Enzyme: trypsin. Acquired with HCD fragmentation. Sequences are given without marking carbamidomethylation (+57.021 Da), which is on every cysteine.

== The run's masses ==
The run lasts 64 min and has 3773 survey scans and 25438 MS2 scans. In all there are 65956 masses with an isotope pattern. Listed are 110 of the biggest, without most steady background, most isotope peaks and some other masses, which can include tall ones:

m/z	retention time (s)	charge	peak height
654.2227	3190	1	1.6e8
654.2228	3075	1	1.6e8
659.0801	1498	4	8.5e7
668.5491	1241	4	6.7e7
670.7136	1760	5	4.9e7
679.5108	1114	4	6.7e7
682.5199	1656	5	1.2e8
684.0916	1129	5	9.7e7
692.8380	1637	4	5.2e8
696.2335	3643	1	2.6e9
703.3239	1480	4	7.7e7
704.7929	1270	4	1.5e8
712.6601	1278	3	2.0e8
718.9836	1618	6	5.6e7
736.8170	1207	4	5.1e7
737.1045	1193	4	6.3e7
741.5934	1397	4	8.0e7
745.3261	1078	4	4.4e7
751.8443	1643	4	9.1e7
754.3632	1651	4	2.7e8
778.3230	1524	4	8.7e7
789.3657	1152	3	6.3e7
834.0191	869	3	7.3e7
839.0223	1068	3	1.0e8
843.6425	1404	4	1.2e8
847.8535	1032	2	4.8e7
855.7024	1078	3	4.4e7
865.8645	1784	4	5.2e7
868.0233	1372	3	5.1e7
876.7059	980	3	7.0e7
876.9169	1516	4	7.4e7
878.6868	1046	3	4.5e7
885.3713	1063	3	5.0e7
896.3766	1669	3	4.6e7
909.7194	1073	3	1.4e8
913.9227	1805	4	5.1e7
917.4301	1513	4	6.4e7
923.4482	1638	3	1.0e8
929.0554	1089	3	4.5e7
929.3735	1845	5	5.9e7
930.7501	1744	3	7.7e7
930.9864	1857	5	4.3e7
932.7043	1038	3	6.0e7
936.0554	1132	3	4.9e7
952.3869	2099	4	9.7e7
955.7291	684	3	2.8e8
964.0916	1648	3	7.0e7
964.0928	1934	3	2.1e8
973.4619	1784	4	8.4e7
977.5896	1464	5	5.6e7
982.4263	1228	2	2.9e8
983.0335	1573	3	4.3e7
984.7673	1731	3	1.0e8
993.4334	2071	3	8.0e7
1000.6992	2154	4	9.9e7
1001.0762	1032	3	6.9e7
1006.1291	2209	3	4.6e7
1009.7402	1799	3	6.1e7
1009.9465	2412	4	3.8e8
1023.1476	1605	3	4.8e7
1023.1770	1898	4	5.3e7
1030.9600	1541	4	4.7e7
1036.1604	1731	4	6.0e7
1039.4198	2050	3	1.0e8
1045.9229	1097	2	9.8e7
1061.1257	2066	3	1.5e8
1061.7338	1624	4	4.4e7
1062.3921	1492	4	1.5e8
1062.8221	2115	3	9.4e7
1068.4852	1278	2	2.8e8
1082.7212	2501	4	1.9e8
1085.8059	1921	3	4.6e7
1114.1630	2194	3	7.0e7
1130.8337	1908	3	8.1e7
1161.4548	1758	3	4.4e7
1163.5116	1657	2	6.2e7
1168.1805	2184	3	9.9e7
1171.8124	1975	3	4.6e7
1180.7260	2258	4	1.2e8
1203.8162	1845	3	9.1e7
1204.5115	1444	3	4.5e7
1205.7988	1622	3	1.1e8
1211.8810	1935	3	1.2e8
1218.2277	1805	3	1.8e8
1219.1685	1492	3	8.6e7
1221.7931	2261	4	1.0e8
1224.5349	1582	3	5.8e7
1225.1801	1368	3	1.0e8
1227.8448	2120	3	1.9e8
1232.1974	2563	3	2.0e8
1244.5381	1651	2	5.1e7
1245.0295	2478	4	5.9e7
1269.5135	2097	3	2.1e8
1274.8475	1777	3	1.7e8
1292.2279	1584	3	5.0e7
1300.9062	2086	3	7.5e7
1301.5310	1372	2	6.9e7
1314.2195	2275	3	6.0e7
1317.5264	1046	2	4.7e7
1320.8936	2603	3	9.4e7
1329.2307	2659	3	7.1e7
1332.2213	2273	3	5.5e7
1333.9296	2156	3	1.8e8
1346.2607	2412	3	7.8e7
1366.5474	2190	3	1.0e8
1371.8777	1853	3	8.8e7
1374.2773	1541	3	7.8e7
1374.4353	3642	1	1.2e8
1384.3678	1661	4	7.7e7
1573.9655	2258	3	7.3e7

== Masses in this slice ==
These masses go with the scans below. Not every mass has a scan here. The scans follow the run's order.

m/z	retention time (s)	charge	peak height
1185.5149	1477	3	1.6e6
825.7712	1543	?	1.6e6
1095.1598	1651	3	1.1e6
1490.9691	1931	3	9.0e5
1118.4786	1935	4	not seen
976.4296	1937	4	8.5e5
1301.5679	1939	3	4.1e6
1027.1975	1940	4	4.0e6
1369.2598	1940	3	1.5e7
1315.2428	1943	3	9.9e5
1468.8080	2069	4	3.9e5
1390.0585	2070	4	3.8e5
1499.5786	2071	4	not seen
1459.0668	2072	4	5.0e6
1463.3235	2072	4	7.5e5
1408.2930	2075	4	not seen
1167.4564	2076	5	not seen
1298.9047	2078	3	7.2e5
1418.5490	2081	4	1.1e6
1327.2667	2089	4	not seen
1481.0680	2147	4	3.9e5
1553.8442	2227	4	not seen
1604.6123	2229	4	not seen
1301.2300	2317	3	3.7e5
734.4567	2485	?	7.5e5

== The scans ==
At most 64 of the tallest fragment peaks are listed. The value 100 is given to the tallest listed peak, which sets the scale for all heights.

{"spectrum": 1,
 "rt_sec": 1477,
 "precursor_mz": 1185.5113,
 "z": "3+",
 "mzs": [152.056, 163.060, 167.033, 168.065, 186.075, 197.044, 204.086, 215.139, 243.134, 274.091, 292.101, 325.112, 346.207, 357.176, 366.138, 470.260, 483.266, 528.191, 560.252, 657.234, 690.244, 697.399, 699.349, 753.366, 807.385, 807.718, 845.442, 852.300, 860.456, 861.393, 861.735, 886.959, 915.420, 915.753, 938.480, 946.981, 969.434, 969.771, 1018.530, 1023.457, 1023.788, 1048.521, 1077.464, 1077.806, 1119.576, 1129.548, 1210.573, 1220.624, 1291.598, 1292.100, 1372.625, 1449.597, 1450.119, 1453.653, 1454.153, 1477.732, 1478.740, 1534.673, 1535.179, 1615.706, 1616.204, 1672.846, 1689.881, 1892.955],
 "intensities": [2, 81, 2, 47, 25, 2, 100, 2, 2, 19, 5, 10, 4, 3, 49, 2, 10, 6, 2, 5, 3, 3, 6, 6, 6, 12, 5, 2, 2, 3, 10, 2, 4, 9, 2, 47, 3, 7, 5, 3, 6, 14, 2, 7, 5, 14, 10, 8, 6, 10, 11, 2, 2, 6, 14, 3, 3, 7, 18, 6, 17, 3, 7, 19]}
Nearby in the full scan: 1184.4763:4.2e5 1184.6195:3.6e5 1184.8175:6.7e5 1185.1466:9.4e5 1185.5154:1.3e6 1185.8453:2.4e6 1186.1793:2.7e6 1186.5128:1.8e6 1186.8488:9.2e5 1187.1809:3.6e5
Peaks accounted for: 346.21 y3; 483.27 y4; 697.40 y6; 860.46 y7; 1018.53 y9; 1119.58 y10; 1220.62 y11; 243.13 b2; 357.18 b3; 470.26 b4; 699.35 b13-H2O^2; 215.14 a2; 168.07 HexNAc-2H2O oxonium; 186.08 HexNAc-H2O oxonium; 204.09 HexNAc oxonium; 366.14 HexHexNAc oxonium; 528.19 Hex2HexNAc oxonium; 753.37 Y3^3; 807.39 Y4^3; 845.44 Y0^2; 946.98 Y1^2; 1048.52 Y2^2; 1129.55 Y3^2; 1210.57 Y4^2; 1291.60 Y5^2; 1689.88 Y0; 1892.96 Y1; 807.72 Y4^3 isotope; 1292.10 Y5^2 isotope
Top hit: LENITTGTYTIHAQK with an N-glycan of about 1865 Da, composition not settled
Assignment confidence: 90%

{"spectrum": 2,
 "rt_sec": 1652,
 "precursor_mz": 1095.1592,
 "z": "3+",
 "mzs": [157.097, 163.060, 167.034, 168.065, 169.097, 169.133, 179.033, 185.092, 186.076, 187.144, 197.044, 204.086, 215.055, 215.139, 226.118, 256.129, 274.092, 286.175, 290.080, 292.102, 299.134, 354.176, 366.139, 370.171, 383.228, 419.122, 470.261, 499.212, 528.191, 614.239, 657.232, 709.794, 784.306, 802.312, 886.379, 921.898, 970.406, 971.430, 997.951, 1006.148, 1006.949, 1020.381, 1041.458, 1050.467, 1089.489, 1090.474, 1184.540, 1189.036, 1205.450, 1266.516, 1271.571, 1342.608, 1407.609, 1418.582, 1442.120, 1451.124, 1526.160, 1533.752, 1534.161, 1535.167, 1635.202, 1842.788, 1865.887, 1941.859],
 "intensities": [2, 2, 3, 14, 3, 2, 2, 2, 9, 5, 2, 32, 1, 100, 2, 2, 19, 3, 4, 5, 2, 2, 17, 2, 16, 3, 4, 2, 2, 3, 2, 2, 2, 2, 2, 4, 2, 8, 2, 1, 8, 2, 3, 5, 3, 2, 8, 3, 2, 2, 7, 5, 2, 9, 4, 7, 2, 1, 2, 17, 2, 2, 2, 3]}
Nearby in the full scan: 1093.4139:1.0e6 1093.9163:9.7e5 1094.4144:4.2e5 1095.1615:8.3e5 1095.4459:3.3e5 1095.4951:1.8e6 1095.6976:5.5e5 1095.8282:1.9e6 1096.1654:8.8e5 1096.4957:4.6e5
Peaks accounted for: 286.18 y3; 383.23 y4; 470.26 y5; 1184.54 y12; 1271.57 y13; 1342.61 y14; 1865.89 y19; 215.14 b2; 1020.38 b8; 1205.45 b10; 1418.58 b12; 709.79 b12^2; 886.38 b15^2; 1842.79 b16; 921.90 b16^2; 1941.86 b17; 971.43 b17^2; 1006.95 b18^2; 1050.47 b19^2; 1407.61 b26^2; 1451.12 b27^2; 1535.17 b29^2; 997.95 b18-H2O^2; 1041.46 b19-H2O^2; 1090.47 b20-NH3^2; 1442.12 b27-H2O^2; 1526.16 b29-H2O^2; 187.14 a2; 1089.49 parent-NH3^3; 157.10 internal-SP-CO; 169.10 internal-PA; 185.09 internal-SP; 226.12 internal-PQ; 256.13 internal-ASP; 290.08 internal-CE; 299.13 internal-PSN; 354.18 internal-PQQ; 370.17 internal-PSNA; 419.12 internal-CEE; 499.21 internal-PSNAE; 614.24 internal-PSNAED
Top hit: TLCEEEEEGQGRPQQAVASPSNAEDTSPAPV
Assignment confidence: 90%

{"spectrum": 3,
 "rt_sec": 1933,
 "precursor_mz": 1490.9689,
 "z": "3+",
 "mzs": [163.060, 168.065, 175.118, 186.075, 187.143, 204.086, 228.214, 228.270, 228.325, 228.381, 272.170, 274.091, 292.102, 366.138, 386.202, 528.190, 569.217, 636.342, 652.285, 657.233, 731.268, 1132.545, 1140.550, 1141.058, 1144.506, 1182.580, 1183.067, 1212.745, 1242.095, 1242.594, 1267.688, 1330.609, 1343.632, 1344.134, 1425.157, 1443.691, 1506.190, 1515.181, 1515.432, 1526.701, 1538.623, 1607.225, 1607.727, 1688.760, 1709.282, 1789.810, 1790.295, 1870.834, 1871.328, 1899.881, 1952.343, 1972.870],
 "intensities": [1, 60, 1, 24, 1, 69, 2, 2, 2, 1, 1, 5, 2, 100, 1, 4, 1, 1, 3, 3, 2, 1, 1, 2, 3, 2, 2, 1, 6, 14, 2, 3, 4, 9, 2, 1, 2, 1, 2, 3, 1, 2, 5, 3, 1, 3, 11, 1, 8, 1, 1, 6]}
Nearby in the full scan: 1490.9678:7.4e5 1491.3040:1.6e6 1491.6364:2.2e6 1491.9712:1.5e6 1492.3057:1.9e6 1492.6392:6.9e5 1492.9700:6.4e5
Peaks accounted for: 175.12 y1; 272.17 y2; 652.29 y5; 1144.51 y9; 1330.61 y11; 1443.69 y12; 386.20 b4; 636.34 b6; 187.14 a2; 168.07 HexNAc-2H2O oxonium; 186.08 HexNAc-H2O oxonium; 204.09 HexNAc oxonium; 366.14 HexHexNAc oxonium; 528.19 Hex2HexNAc oxonium; 1140.55 Y0^2; 1242.10 Y1^2; 1343.63 Y2^2; 1141.06 Y0^2 isotope; 1242.59 Y1^2 isotope; 1344.13 Y2^2 isotope
Top hit: TINGIHSNISVSYLEGCYPR with an N-glycan of about 2191 Da, composition not settled
Assignment confidence: 90%

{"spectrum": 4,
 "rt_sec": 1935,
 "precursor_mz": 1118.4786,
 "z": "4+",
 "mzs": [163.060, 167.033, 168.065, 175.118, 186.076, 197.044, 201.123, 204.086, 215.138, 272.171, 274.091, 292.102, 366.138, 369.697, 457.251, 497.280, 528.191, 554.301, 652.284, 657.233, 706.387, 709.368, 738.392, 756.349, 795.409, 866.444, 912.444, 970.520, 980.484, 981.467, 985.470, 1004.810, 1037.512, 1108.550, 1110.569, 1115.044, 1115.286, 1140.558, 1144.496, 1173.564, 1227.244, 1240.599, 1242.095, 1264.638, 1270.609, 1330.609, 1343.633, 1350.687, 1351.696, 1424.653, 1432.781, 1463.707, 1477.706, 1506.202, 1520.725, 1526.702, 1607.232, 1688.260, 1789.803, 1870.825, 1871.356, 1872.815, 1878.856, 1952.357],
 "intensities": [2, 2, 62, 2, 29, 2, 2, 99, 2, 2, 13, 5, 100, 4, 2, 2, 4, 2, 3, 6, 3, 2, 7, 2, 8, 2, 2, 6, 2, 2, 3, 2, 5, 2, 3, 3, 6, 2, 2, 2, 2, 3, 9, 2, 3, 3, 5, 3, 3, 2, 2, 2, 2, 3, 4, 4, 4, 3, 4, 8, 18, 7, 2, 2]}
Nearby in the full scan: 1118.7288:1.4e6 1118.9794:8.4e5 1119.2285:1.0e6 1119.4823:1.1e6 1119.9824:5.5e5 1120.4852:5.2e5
Peaks accounted for: 175.12 y1; 272.17 y2; 652.28 y5; 1144.50 y9; 1330.61 y11; 215.14 b2; 168.07 HexNAc-2H2O oxonium; 186.08 HexNAc-H2O oxonium; 204.09 HexNAc oxonium; 366.14 HexHexNAc oxonium; 528.19 Hex2HexNAc oxonium; 1140.56 Y0^2; 1242.10 Y1^2; 1343.63 Y2^2; 1424.65 Y3^2; 201.12 internal-IS
Top hit: TINGIHSNISVSYLEGCYPR carrying about 2191 Da of N-glycan of unsettled composition
Assignment confidence: 90%

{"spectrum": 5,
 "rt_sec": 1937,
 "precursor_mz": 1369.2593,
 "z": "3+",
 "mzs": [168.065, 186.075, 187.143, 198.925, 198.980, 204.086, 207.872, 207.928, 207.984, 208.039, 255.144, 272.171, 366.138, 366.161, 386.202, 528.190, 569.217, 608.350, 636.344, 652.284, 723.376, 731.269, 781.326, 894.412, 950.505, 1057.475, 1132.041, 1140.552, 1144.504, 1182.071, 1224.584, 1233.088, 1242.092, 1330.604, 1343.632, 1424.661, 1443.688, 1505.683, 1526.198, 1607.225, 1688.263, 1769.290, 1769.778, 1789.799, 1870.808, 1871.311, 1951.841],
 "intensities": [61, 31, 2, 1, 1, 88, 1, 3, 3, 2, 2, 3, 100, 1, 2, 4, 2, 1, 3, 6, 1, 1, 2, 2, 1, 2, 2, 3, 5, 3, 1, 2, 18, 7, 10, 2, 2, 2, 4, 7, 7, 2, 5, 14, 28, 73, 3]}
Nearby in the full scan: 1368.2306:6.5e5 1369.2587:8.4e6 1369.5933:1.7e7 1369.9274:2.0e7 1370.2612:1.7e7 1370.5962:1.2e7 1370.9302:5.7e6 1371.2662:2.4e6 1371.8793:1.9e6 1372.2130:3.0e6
Peaks accounted for: 272.17 y2; 652.28 y5; 781.33 y6; 894.41 y7; 1057.48 y8; 1144.50 y9; 1330.60 y11; 1443.69 y12; 386.20 b4; 636.34 b6; 723.38 b7; 950.51 b9; 255.14 y2-NH3; 187.14 a2; 608.35 a6; 168.07 HexNAc-2H2O oxonium; 186.08 HexNAc-H2O oxonium; 204.09 HexNAc oxonium; 366.14 HexHexNAc oxonium; 528.19 Hex2HexNAc oxonium; 1140.55 Y0^2; 1242.09 Y1^2; 1343.63 Y2^2; 1424.66 Y3^2; 1505.68 Y4^2
Top hit: TINGIHSN[Glycan:HexNAc5Hex5]ISVSYLEGCYPR
Assignment confidence: 90%

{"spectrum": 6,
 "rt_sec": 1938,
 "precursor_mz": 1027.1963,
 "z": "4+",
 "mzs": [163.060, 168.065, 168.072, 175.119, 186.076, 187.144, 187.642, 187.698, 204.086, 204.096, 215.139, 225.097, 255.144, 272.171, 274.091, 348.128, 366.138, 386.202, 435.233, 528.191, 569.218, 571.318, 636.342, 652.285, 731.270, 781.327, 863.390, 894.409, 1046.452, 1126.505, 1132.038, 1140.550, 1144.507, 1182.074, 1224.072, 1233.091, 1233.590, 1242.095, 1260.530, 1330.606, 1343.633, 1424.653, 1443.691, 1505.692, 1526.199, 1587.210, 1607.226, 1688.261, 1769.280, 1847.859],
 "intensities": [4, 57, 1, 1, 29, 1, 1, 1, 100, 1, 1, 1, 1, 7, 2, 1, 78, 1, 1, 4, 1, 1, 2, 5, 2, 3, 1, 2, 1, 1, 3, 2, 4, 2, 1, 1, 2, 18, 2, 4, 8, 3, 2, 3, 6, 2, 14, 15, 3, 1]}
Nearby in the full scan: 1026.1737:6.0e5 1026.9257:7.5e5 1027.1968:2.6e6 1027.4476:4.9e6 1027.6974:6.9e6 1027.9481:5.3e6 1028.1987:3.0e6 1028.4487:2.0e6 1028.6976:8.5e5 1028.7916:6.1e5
Peaks accounted for: 175.12 y1; 272.17 y2; 435.23 y3; 652.29 y5; 781.33 y6; 894.41 y7; 1144.51 y9; 1330.61 y11; 1443.69 y12; 215.14 b2; 386.20 b4; 636.34 b6; 255.14 y2-NH3; 1126.51 y9-H2O; 187.14 a2; 168.07 HexNAc-2H2O oxonium; 186.08 HexNAc-H2O oxonium; 204.09 HexNAc oxonium; 366.14 HexHexNAc oxonium; 528.19 Hex2HexNAc oxonium; 1140.55 Y0^2; 1242.10 Y1^2; 1343.63 Y2^2; 1424.65 Y3^2; 1505.69 Y4^2; 225.10 internal-HS
Top hit: TINGIHSN[Glycan:HexNAc5Hex5]ISVSYLEGCYPR
Assignment confidence: 90%

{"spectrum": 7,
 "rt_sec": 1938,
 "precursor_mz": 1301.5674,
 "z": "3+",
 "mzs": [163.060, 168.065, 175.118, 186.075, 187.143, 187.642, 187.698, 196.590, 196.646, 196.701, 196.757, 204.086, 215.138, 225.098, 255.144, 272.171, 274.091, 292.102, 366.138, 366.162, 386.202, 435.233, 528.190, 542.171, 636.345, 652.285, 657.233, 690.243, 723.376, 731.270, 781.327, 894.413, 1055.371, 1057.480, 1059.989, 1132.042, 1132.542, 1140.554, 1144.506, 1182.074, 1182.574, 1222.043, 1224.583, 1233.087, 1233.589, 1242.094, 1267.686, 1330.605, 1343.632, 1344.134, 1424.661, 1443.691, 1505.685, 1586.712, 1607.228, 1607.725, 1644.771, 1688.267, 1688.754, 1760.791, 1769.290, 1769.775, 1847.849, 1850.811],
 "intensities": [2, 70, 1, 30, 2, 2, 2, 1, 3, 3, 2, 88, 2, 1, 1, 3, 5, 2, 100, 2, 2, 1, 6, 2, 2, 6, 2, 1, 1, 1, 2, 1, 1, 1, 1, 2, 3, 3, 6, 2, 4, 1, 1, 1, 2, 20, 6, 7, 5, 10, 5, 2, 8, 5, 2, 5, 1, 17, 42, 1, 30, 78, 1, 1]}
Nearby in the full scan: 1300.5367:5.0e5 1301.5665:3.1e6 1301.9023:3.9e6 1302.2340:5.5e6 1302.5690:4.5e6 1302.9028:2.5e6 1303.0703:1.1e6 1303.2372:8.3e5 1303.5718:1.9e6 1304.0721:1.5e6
Peaks accounted for: 175.12 y1; 272.17 y2; 435.23 y3; 652.29 y5; 781.33 y6; 894.41 y7; 1057.48 y8; 1144.51 y9; 1330.61 y11; 1443.69 y12; 1644.77 y14; 215.14 b2; 386.20 b4; 636.35 b6; 723.38 b7; 255.14 y2-NH3; 187.14 a2; 168.07 HexNAc-2H2O oxonium; 186.08 HexNAc-H2O oxonium; 204.09 HexNAc oxonium; 366.14 HexHexNAc oxonium; 528.19 Hex2HexNAc oxonium; 1140.55 Y0^2; 1242.09 Y1^2; 1343.63 Y2^2; 1424.66 Y3^2; 1505.69 Y4^2; 1586.71 Y5^2; 225.10 internal-HS; 1344.13 Y2^2 isotope
Top hit: TINGIHSNISVSYLEGCYPR, glycosylated (about 1623 Da of glycan, composition uncertain)
Assignment confidence: 90%

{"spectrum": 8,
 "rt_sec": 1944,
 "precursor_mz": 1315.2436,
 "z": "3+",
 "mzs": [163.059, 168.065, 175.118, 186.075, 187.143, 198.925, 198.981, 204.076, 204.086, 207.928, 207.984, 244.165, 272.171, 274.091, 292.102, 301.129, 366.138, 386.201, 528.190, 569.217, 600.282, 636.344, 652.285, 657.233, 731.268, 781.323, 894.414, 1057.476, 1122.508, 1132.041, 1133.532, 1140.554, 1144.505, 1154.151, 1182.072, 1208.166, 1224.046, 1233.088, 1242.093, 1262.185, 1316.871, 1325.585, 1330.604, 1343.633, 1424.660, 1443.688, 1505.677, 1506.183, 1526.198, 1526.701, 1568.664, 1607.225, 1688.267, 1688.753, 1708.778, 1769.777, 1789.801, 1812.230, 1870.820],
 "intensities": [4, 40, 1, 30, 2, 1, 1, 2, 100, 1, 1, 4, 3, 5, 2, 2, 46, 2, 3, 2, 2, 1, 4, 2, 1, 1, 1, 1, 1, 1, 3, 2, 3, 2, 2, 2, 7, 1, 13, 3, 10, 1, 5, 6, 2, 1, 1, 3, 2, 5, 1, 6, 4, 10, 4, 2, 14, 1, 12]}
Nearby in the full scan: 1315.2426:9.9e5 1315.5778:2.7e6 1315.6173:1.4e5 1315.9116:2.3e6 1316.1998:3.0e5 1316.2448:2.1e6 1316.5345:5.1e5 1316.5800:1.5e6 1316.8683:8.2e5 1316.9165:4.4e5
Peaks accounted for: 175.12 y1; 272.17 y2; 652.29 y5; 781.32 y6; 894.41 y7; 1057.48 y8; 1144.51 y9; 1330.60 y11; 1443.69 y12; 386.20 b4; 636.34 b6; 187.14 a2; 168.07 HexNAc-2H2O oxonium; 186.08 HexNAc-H2O oxonium; 204.09 HexNAc oxonium; 366.14 HexHexNAc oxonium; 528.19 Hex2HexNAc oxonium; 1140.55 Y0^2; 1242.09 Y1^2; 1343.63 Y2^2; 1424.66 Y3^2; 1505.68 Y4^2; 1506.18 Y4^2 isotope
Top hit: TINGIHSNISVSYLEGCYPR with an N-glycan of about 1664 Da, composition not settled
Assignment confidence: 90%

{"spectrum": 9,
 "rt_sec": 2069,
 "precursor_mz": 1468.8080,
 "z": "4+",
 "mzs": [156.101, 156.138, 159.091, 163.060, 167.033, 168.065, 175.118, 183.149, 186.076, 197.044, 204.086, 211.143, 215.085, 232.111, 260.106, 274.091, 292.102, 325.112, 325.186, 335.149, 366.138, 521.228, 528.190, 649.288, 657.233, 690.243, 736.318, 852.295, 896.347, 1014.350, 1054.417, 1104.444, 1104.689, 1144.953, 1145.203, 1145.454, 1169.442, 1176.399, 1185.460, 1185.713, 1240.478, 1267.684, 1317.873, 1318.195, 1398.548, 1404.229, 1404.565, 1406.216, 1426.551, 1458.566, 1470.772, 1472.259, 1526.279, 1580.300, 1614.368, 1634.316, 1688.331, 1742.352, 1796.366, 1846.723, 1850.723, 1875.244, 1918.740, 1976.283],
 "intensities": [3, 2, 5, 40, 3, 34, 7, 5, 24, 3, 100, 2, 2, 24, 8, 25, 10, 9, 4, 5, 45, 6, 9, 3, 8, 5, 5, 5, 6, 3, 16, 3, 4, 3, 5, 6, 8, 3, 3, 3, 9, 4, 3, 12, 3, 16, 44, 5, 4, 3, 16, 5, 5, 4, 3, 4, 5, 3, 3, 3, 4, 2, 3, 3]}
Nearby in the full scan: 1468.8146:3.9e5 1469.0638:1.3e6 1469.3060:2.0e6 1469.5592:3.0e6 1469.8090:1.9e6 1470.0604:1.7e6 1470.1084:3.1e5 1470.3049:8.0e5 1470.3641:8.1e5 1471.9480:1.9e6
Peaks accounted for: none made
Top hit: unknown

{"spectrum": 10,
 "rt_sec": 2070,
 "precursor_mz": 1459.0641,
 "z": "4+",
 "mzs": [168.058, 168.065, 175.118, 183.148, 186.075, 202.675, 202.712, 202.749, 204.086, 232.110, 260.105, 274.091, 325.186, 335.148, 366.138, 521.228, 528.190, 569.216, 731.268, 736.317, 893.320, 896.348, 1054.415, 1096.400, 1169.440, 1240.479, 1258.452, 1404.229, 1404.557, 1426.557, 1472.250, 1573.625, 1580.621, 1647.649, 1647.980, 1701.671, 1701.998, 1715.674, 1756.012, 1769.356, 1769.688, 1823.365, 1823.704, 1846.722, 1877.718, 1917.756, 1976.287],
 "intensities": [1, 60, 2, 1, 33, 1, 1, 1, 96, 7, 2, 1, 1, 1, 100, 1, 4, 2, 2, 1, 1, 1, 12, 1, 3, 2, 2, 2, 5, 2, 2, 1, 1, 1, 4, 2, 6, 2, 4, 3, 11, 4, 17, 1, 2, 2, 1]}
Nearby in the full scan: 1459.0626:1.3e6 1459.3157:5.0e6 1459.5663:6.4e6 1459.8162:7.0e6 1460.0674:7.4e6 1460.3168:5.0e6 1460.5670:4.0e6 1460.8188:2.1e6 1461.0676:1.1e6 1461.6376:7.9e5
Peaks accounted for: none made
Top hit: no peptide assigned

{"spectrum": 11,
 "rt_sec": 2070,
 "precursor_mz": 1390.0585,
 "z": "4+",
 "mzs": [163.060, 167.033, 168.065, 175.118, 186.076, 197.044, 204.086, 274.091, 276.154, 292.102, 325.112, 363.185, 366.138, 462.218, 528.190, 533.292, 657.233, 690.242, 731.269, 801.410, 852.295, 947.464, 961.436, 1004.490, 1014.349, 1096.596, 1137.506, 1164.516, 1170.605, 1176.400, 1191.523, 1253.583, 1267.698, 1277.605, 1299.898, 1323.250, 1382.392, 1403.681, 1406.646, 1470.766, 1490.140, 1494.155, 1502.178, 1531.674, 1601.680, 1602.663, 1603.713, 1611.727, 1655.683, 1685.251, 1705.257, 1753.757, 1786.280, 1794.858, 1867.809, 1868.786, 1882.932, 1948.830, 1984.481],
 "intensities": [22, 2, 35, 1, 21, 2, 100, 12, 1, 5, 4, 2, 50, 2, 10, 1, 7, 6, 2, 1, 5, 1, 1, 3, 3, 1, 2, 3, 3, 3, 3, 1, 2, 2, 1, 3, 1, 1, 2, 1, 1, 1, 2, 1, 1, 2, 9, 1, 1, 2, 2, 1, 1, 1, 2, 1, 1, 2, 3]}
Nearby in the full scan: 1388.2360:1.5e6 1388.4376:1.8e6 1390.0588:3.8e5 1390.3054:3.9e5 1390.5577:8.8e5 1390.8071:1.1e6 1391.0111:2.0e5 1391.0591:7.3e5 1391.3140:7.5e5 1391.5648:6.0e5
Peaks accounted for: none made
Top hit: no reliable match

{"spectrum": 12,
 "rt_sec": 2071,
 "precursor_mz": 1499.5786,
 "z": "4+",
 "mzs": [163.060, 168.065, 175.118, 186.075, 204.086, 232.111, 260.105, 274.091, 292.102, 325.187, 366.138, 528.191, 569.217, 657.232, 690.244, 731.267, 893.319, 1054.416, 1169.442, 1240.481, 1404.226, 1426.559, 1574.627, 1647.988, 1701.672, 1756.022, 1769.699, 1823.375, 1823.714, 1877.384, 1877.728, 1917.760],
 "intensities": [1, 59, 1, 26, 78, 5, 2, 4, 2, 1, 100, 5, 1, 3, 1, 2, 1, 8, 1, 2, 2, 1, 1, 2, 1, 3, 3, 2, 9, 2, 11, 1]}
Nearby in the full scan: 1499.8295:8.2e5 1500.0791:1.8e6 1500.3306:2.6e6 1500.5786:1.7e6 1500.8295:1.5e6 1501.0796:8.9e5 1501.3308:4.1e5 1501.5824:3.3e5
Peaks accounted for: none made
Top hit: none found

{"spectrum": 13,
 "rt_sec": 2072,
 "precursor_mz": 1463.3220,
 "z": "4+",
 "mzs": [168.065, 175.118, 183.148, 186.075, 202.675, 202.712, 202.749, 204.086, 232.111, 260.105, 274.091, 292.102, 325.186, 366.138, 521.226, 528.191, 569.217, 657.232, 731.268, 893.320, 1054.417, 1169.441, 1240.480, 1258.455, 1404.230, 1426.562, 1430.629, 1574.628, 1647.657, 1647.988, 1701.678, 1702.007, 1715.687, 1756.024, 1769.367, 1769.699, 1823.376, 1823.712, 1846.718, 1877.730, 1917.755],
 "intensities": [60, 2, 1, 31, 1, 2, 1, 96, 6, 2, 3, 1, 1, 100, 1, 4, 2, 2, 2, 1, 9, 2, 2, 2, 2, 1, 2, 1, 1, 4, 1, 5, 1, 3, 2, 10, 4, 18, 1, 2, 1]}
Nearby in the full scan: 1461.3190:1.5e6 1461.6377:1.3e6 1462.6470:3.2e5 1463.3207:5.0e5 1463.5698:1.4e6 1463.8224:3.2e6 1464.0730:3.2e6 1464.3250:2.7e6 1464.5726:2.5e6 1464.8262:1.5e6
Peaks accounted for: none made
Top hit: unknown

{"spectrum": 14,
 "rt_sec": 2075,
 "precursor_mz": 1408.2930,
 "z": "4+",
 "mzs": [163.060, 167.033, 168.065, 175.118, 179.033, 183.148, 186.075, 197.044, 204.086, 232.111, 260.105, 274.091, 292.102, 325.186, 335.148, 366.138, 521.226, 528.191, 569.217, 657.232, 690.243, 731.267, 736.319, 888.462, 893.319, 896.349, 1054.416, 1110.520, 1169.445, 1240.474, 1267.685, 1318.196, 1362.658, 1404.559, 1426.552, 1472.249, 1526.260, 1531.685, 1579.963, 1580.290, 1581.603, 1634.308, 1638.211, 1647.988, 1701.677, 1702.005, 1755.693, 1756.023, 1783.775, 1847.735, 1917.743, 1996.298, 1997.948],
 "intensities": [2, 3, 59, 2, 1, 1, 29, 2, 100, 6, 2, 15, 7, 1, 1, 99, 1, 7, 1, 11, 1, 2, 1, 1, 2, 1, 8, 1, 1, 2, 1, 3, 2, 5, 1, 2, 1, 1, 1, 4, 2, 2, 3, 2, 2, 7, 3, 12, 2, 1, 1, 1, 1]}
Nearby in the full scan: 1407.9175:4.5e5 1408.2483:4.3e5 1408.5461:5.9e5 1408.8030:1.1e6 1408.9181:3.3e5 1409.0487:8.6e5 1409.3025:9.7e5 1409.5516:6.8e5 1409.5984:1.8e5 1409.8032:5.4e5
Peaks accounted for: none made
Top hit: unassigned

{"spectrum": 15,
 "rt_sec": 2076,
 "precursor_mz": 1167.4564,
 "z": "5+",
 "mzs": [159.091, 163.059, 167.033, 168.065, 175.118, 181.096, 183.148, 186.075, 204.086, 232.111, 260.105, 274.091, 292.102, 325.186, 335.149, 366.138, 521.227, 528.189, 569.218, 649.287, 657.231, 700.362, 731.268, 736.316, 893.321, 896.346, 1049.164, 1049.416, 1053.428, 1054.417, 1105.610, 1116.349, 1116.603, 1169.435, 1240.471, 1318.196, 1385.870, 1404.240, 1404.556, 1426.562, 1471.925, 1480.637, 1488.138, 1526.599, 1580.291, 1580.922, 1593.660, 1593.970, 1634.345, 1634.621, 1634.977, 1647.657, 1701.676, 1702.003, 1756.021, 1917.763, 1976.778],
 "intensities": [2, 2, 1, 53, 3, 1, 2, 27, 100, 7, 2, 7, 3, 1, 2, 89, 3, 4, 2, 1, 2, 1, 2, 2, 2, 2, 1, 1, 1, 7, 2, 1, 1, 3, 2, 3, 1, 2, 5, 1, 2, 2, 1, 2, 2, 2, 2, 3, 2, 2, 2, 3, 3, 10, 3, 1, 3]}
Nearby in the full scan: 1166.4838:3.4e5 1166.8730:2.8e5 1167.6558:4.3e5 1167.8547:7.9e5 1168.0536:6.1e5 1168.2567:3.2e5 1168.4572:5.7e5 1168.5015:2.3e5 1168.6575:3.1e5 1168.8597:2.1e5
Peaks accounted for: none made
Top hit: no confident match

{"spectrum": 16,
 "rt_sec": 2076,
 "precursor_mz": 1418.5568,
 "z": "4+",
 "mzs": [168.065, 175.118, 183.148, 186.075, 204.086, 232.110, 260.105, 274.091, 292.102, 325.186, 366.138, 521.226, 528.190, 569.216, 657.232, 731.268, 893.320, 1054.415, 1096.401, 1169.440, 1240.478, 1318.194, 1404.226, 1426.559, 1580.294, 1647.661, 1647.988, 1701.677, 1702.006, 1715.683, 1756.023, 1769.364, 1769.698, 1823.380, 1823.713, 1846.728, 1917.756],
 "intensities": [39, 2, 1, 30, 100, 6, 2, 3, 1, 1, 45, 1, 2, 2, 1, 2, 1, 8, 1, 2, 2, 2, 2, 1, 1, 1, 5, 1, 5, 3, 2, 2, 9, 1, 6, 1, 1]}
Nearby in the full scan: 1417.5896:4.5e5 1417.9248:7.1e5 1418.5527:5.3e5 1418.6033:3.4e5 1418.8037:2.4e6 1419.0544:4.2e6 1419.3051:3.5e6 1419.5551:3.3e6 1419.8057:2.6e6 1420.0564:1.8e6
Peaks accounted for: none made
Top hit: no confident match

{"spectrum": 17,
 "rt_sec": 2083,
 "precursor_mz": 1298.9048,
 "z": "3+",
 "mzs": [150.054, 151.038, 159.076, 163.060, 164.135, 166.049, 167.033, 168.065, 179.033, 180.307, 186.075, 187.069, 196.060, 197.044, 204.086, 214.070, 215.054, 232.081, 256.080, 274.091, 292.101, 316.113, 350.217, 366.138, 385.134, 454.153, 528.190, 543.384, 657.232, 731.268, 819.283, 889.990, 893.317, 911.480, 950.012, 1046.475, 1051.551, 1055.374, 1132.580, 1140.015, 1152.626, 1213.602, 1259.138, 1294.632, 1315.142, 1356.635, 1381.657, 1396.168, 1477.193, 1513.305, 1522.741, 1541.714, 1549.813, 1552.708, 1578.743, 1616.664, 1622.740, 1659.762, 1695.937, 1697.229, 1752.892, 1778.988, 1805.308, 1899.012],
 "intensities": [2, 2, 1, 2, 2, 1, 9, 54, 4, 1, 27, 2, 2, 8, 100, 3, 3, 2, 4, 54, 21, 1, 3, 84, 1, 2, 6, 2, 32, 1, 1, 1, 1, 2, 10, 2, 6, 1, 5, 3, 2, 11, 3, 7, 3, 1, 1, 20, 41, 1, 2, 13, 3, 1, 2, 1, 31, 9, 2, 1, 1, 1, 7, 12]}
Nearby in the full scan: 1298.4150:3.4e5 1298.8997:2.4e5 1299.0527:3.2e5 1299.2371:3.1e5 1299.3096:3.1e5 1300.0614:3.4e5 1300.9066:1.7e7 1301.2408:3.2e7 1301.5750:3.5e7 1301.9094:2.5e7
Peaks accounted for: 1046.48 y9; 1140.02 y20^2; 1552.71 y28^2; 1697.23 y30^2; 187.07 b2; 316.11 b3; 1616.66 b15; 385.13 b4-H2O; 159.08 a2
Top hit: DAESVECPDADSLNIPDVDEEGYSIKPETNQNDTK
Assignment confidence: 60%

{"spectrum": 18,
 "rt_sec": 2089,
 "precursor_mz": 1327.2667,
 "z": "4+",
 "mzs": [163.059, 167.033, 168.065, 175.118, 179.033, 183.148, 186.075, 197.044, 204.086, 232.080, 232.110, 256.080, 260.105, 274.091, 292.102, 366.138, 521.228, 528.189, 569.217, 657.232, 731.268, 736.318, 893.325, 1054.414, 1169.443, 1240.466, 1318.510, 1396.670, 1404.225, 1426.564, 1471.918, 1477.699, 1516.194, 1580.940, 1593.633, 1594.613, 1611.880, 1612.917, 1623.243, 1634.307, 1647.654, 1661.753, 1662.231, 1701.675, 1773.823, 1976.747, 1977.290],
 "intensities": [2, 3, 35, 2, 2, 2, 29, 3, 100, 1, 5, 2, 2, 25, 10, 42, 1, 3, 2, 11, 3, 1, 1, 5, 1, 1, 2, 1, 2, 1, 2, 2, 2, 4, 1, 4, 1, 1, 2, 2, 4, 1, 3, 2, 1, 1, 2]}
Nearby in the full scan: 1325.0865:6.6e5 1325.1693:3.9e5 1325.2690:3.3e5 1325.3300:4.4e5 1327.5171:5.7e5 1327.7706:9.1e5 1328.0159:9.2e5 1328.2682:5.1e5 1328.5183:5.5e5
Peaks accounted for: 175.12 y1; 521.23 y3; 736.32 y5; 1054.41 y8; 1169.44 y9; 1240.47 y10; 1426.56 y11; 260.11 b2; 1318.51 b11; 232.11 a2; 168.07 HexNAc-2H2O oxonium; 186.08 HexNAc-H2O oxonium; 204.09 HexNAc oxonium; 366.14 HexHexNAc oxonium; 528.19 Hex2HexNAc oxonium; 1404.23 Y1^3; 1471.92 Y2^3
Top hit: CVPLNNGCGCWANGTYHEAGSEFWADGTCSQWCR with an N-glycan of about 1298 Da, composition not settled
Assignment confidence: 90%

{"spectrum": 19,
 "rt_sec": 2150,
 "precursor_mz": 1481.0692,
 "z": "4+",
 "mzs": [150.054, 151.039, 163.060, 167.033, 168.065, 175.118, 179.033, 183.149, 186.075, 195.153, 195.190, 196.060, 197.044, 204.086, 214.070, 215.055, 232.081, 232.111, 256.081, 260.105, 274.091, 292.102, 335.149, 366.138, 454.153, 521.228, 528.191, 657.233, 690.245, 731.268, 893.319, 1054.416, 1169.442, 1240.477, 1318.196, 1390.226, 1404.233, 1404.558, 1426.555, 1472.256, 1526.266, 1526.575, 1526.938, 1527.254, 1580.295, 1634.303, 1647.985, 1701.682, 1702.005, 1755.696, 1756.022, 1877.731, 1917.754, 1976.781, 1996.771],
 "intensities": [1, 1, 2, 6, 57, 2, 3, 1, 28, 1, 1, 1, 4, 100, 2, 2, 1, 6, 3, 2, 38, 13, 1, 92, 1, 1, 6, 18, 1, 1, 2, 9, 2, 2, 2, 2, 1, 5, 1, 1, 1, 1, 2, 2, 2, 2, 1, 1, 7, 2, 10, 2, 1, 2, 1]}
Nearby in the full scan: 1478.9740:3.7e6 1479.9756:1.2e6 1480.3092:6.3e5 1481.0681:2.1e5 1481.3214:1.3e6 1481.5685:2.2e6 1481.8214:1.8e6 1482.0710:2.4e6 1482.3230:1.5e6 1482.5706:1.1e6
Peaks accounted for: none made
Top hit: no confident match

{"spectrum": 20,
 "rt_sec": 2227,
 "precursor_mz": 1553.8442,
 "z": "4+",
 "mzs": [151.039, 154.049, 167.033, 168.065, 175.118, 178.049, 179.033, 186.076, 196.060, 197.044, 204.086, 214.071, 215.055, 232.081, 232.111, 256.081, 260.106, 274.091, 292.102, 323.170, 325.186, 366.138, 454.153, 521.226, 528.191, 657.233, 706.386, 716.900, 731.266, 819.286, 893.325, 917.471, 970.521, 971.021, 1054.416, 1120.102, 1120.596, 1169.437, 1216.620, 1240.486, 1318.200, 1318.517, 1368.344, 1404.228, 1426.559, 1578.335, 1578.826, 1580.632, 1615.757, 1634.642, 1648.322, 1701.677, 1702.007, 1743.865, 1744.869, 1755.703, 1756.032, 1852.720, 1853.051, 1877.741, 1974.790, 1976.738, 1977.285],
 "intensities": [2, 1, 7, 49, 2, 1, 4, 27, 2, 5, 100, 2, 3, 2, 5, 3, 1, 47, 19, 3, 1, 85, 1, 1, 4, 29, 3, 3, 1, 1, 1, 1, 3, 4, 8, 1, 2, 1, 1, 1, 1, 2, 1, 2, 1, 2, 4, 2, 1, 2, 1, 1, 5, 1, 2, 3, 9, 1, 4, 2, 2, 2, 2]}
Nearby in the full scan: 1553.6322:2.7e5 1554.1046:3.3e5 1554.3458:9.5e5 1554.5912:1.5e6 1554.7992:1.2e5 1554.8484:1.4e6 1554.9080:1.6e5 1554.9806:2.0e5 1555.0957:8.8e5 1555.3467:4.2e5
Peaks accounted for: none made
Top hit: not identified

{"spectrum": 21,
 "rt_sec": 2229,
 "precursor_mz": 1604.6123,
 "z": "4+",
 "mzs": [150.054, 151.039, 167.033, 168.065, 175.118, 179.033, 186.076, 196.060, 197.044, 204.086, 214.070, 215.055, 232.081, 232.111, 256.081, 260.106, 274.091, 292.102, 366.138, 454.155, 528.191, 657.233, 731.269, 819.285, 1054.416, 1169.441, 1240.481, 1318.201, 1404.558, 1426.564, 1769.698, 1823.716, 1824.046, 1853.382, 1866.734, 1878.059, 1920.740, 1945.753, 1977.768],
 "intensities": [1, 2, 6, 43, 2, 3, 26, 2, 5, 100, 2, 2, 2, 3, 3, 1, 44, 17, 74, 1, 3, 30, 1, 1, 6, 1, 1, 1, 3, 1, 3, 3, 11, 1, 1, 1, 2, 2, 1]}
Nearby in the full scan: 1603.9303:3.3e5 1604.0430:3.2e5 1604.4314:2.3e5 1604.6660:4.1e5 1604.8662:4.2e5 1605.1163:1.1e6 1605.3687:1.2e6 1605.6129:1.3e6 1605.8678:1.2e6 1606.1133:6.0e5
Peaks accounted for: none made
Top hit: no peptide assigned

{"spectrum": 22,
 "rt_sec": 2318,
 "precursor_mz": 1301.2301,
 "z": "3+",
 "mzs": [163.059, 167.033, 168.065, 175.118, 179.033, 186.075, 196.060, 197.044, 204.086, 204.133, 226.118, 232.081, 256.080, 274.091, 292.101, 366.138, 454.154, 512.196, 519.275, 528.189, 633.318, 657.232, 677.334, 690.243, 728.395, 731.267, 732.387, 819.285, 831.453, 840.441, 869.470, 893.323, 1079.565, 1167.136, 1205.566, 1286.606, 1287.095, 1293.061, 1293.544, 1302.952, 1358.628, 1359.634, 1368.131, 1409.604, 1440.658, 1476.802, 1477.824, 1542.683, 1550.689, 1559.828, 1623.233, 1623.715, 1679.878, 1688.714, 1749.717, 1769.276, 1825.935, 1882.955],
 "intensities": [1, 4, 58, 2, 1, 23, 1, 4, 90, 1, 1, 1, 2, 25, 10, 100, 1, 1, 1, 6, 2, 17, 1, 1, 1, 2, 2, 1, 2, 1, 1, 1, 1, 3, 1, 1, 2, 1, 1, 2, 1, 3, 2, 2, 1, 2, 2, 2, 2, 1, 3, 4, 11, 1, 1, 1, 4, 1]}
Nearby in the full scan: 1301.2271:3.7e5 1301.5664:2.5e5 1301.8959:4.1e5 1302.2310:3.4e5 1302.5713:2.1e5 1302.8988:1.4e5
Peaks accounted for: 204.13 y2; 519.28 y5; 633.32 y6; 732.39 y7; 831.45 y8; 1079.57 y10; 728.40 b7-NH3; 168.07 HexNAc-2H2O oxonium; 186.08 HexNAc-H2O oxonium; 204.09 HexNAc oxonium; 274.09 NeuAc-H2O oxonium; 292.10 NeuAc oxonium; 366.14 HexHexNAc oxonium; 512.20 HexHexNAcFuc oxonium; 528.19 Hex2HexNAc oxonium; 657.23 HexHexNAcNeuAc oxonium; 840.44 Y1^2; 1476.80 Y0; 1679.88 Y1; 1825.94 Y1+Fuc; 1882.96 Y2
Top hit: VAN[Glycan:HexNAc5Hex6Fuc1NeuAc1]LTFVVNSLDGK
Assignment confidence: 90%

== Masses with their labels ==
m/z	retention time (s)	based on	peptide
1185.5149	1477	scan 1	LENITTGTYTIHAQK carrying about 1865 Da of N-glycan of unsettled composition
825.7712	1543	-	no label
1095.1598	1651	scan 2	TLCEEEEEGQGRPQQAVASPSNAEDTSPAPV
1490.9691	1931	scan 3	TINGIHSNISVSYLEGCYPR plus an N-glycan near 2191 Da; its composition is open
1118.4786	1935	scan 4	TINGIHSNISVSYLEGCYPR, glycosylated (about 2191 Da of glycan, composition uncertain)
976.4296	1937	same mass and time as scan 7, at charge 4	TINGIHSNISVSYLEGCYPR, glycosylated (about 1623 Da of glycan, composition uncertain)
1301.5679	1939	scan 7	TINGIHSNISVSYLEGCYPR with an N-glycan of about 1623 Da, composition not settled
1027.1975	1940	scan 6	TINGIHSN[Glycan:HexNAc5Hex5]ISVSYLEGCYPR
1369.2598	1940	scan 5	TINGIHSN[Glycan:HexNAc5Hex5]ISVSYLEGCYPR
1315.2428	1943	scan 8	TINGIHSNISVSYLEGCYPR with an N-glycan of about 1664 Da, composition not settled
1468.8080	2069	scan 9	no label
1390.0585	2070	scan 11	no label
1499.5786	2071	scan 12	no label
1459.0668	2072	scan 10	no label
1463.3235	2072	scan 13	no label
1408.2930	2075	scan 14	no label
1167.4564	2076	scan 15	no label
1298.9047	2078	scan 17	DAESVECPDADSLNIPDVDEEGYSIKPETNQNDTK (uncertain)
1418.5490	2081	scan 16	no label
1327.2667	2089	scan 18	CVPLNNGCGCWANGTYHEAGSEFWADGTCSQWCR carrying about 1298 Da of N-glycan of unsettled composition
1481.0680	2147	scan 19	no label
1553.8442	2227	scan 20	no label
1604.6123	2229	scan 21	no label
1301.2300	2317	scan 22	VAN[Glycan:HexNAc5Hex6Fuc1NeuAc1]LTFVVNSLDGK
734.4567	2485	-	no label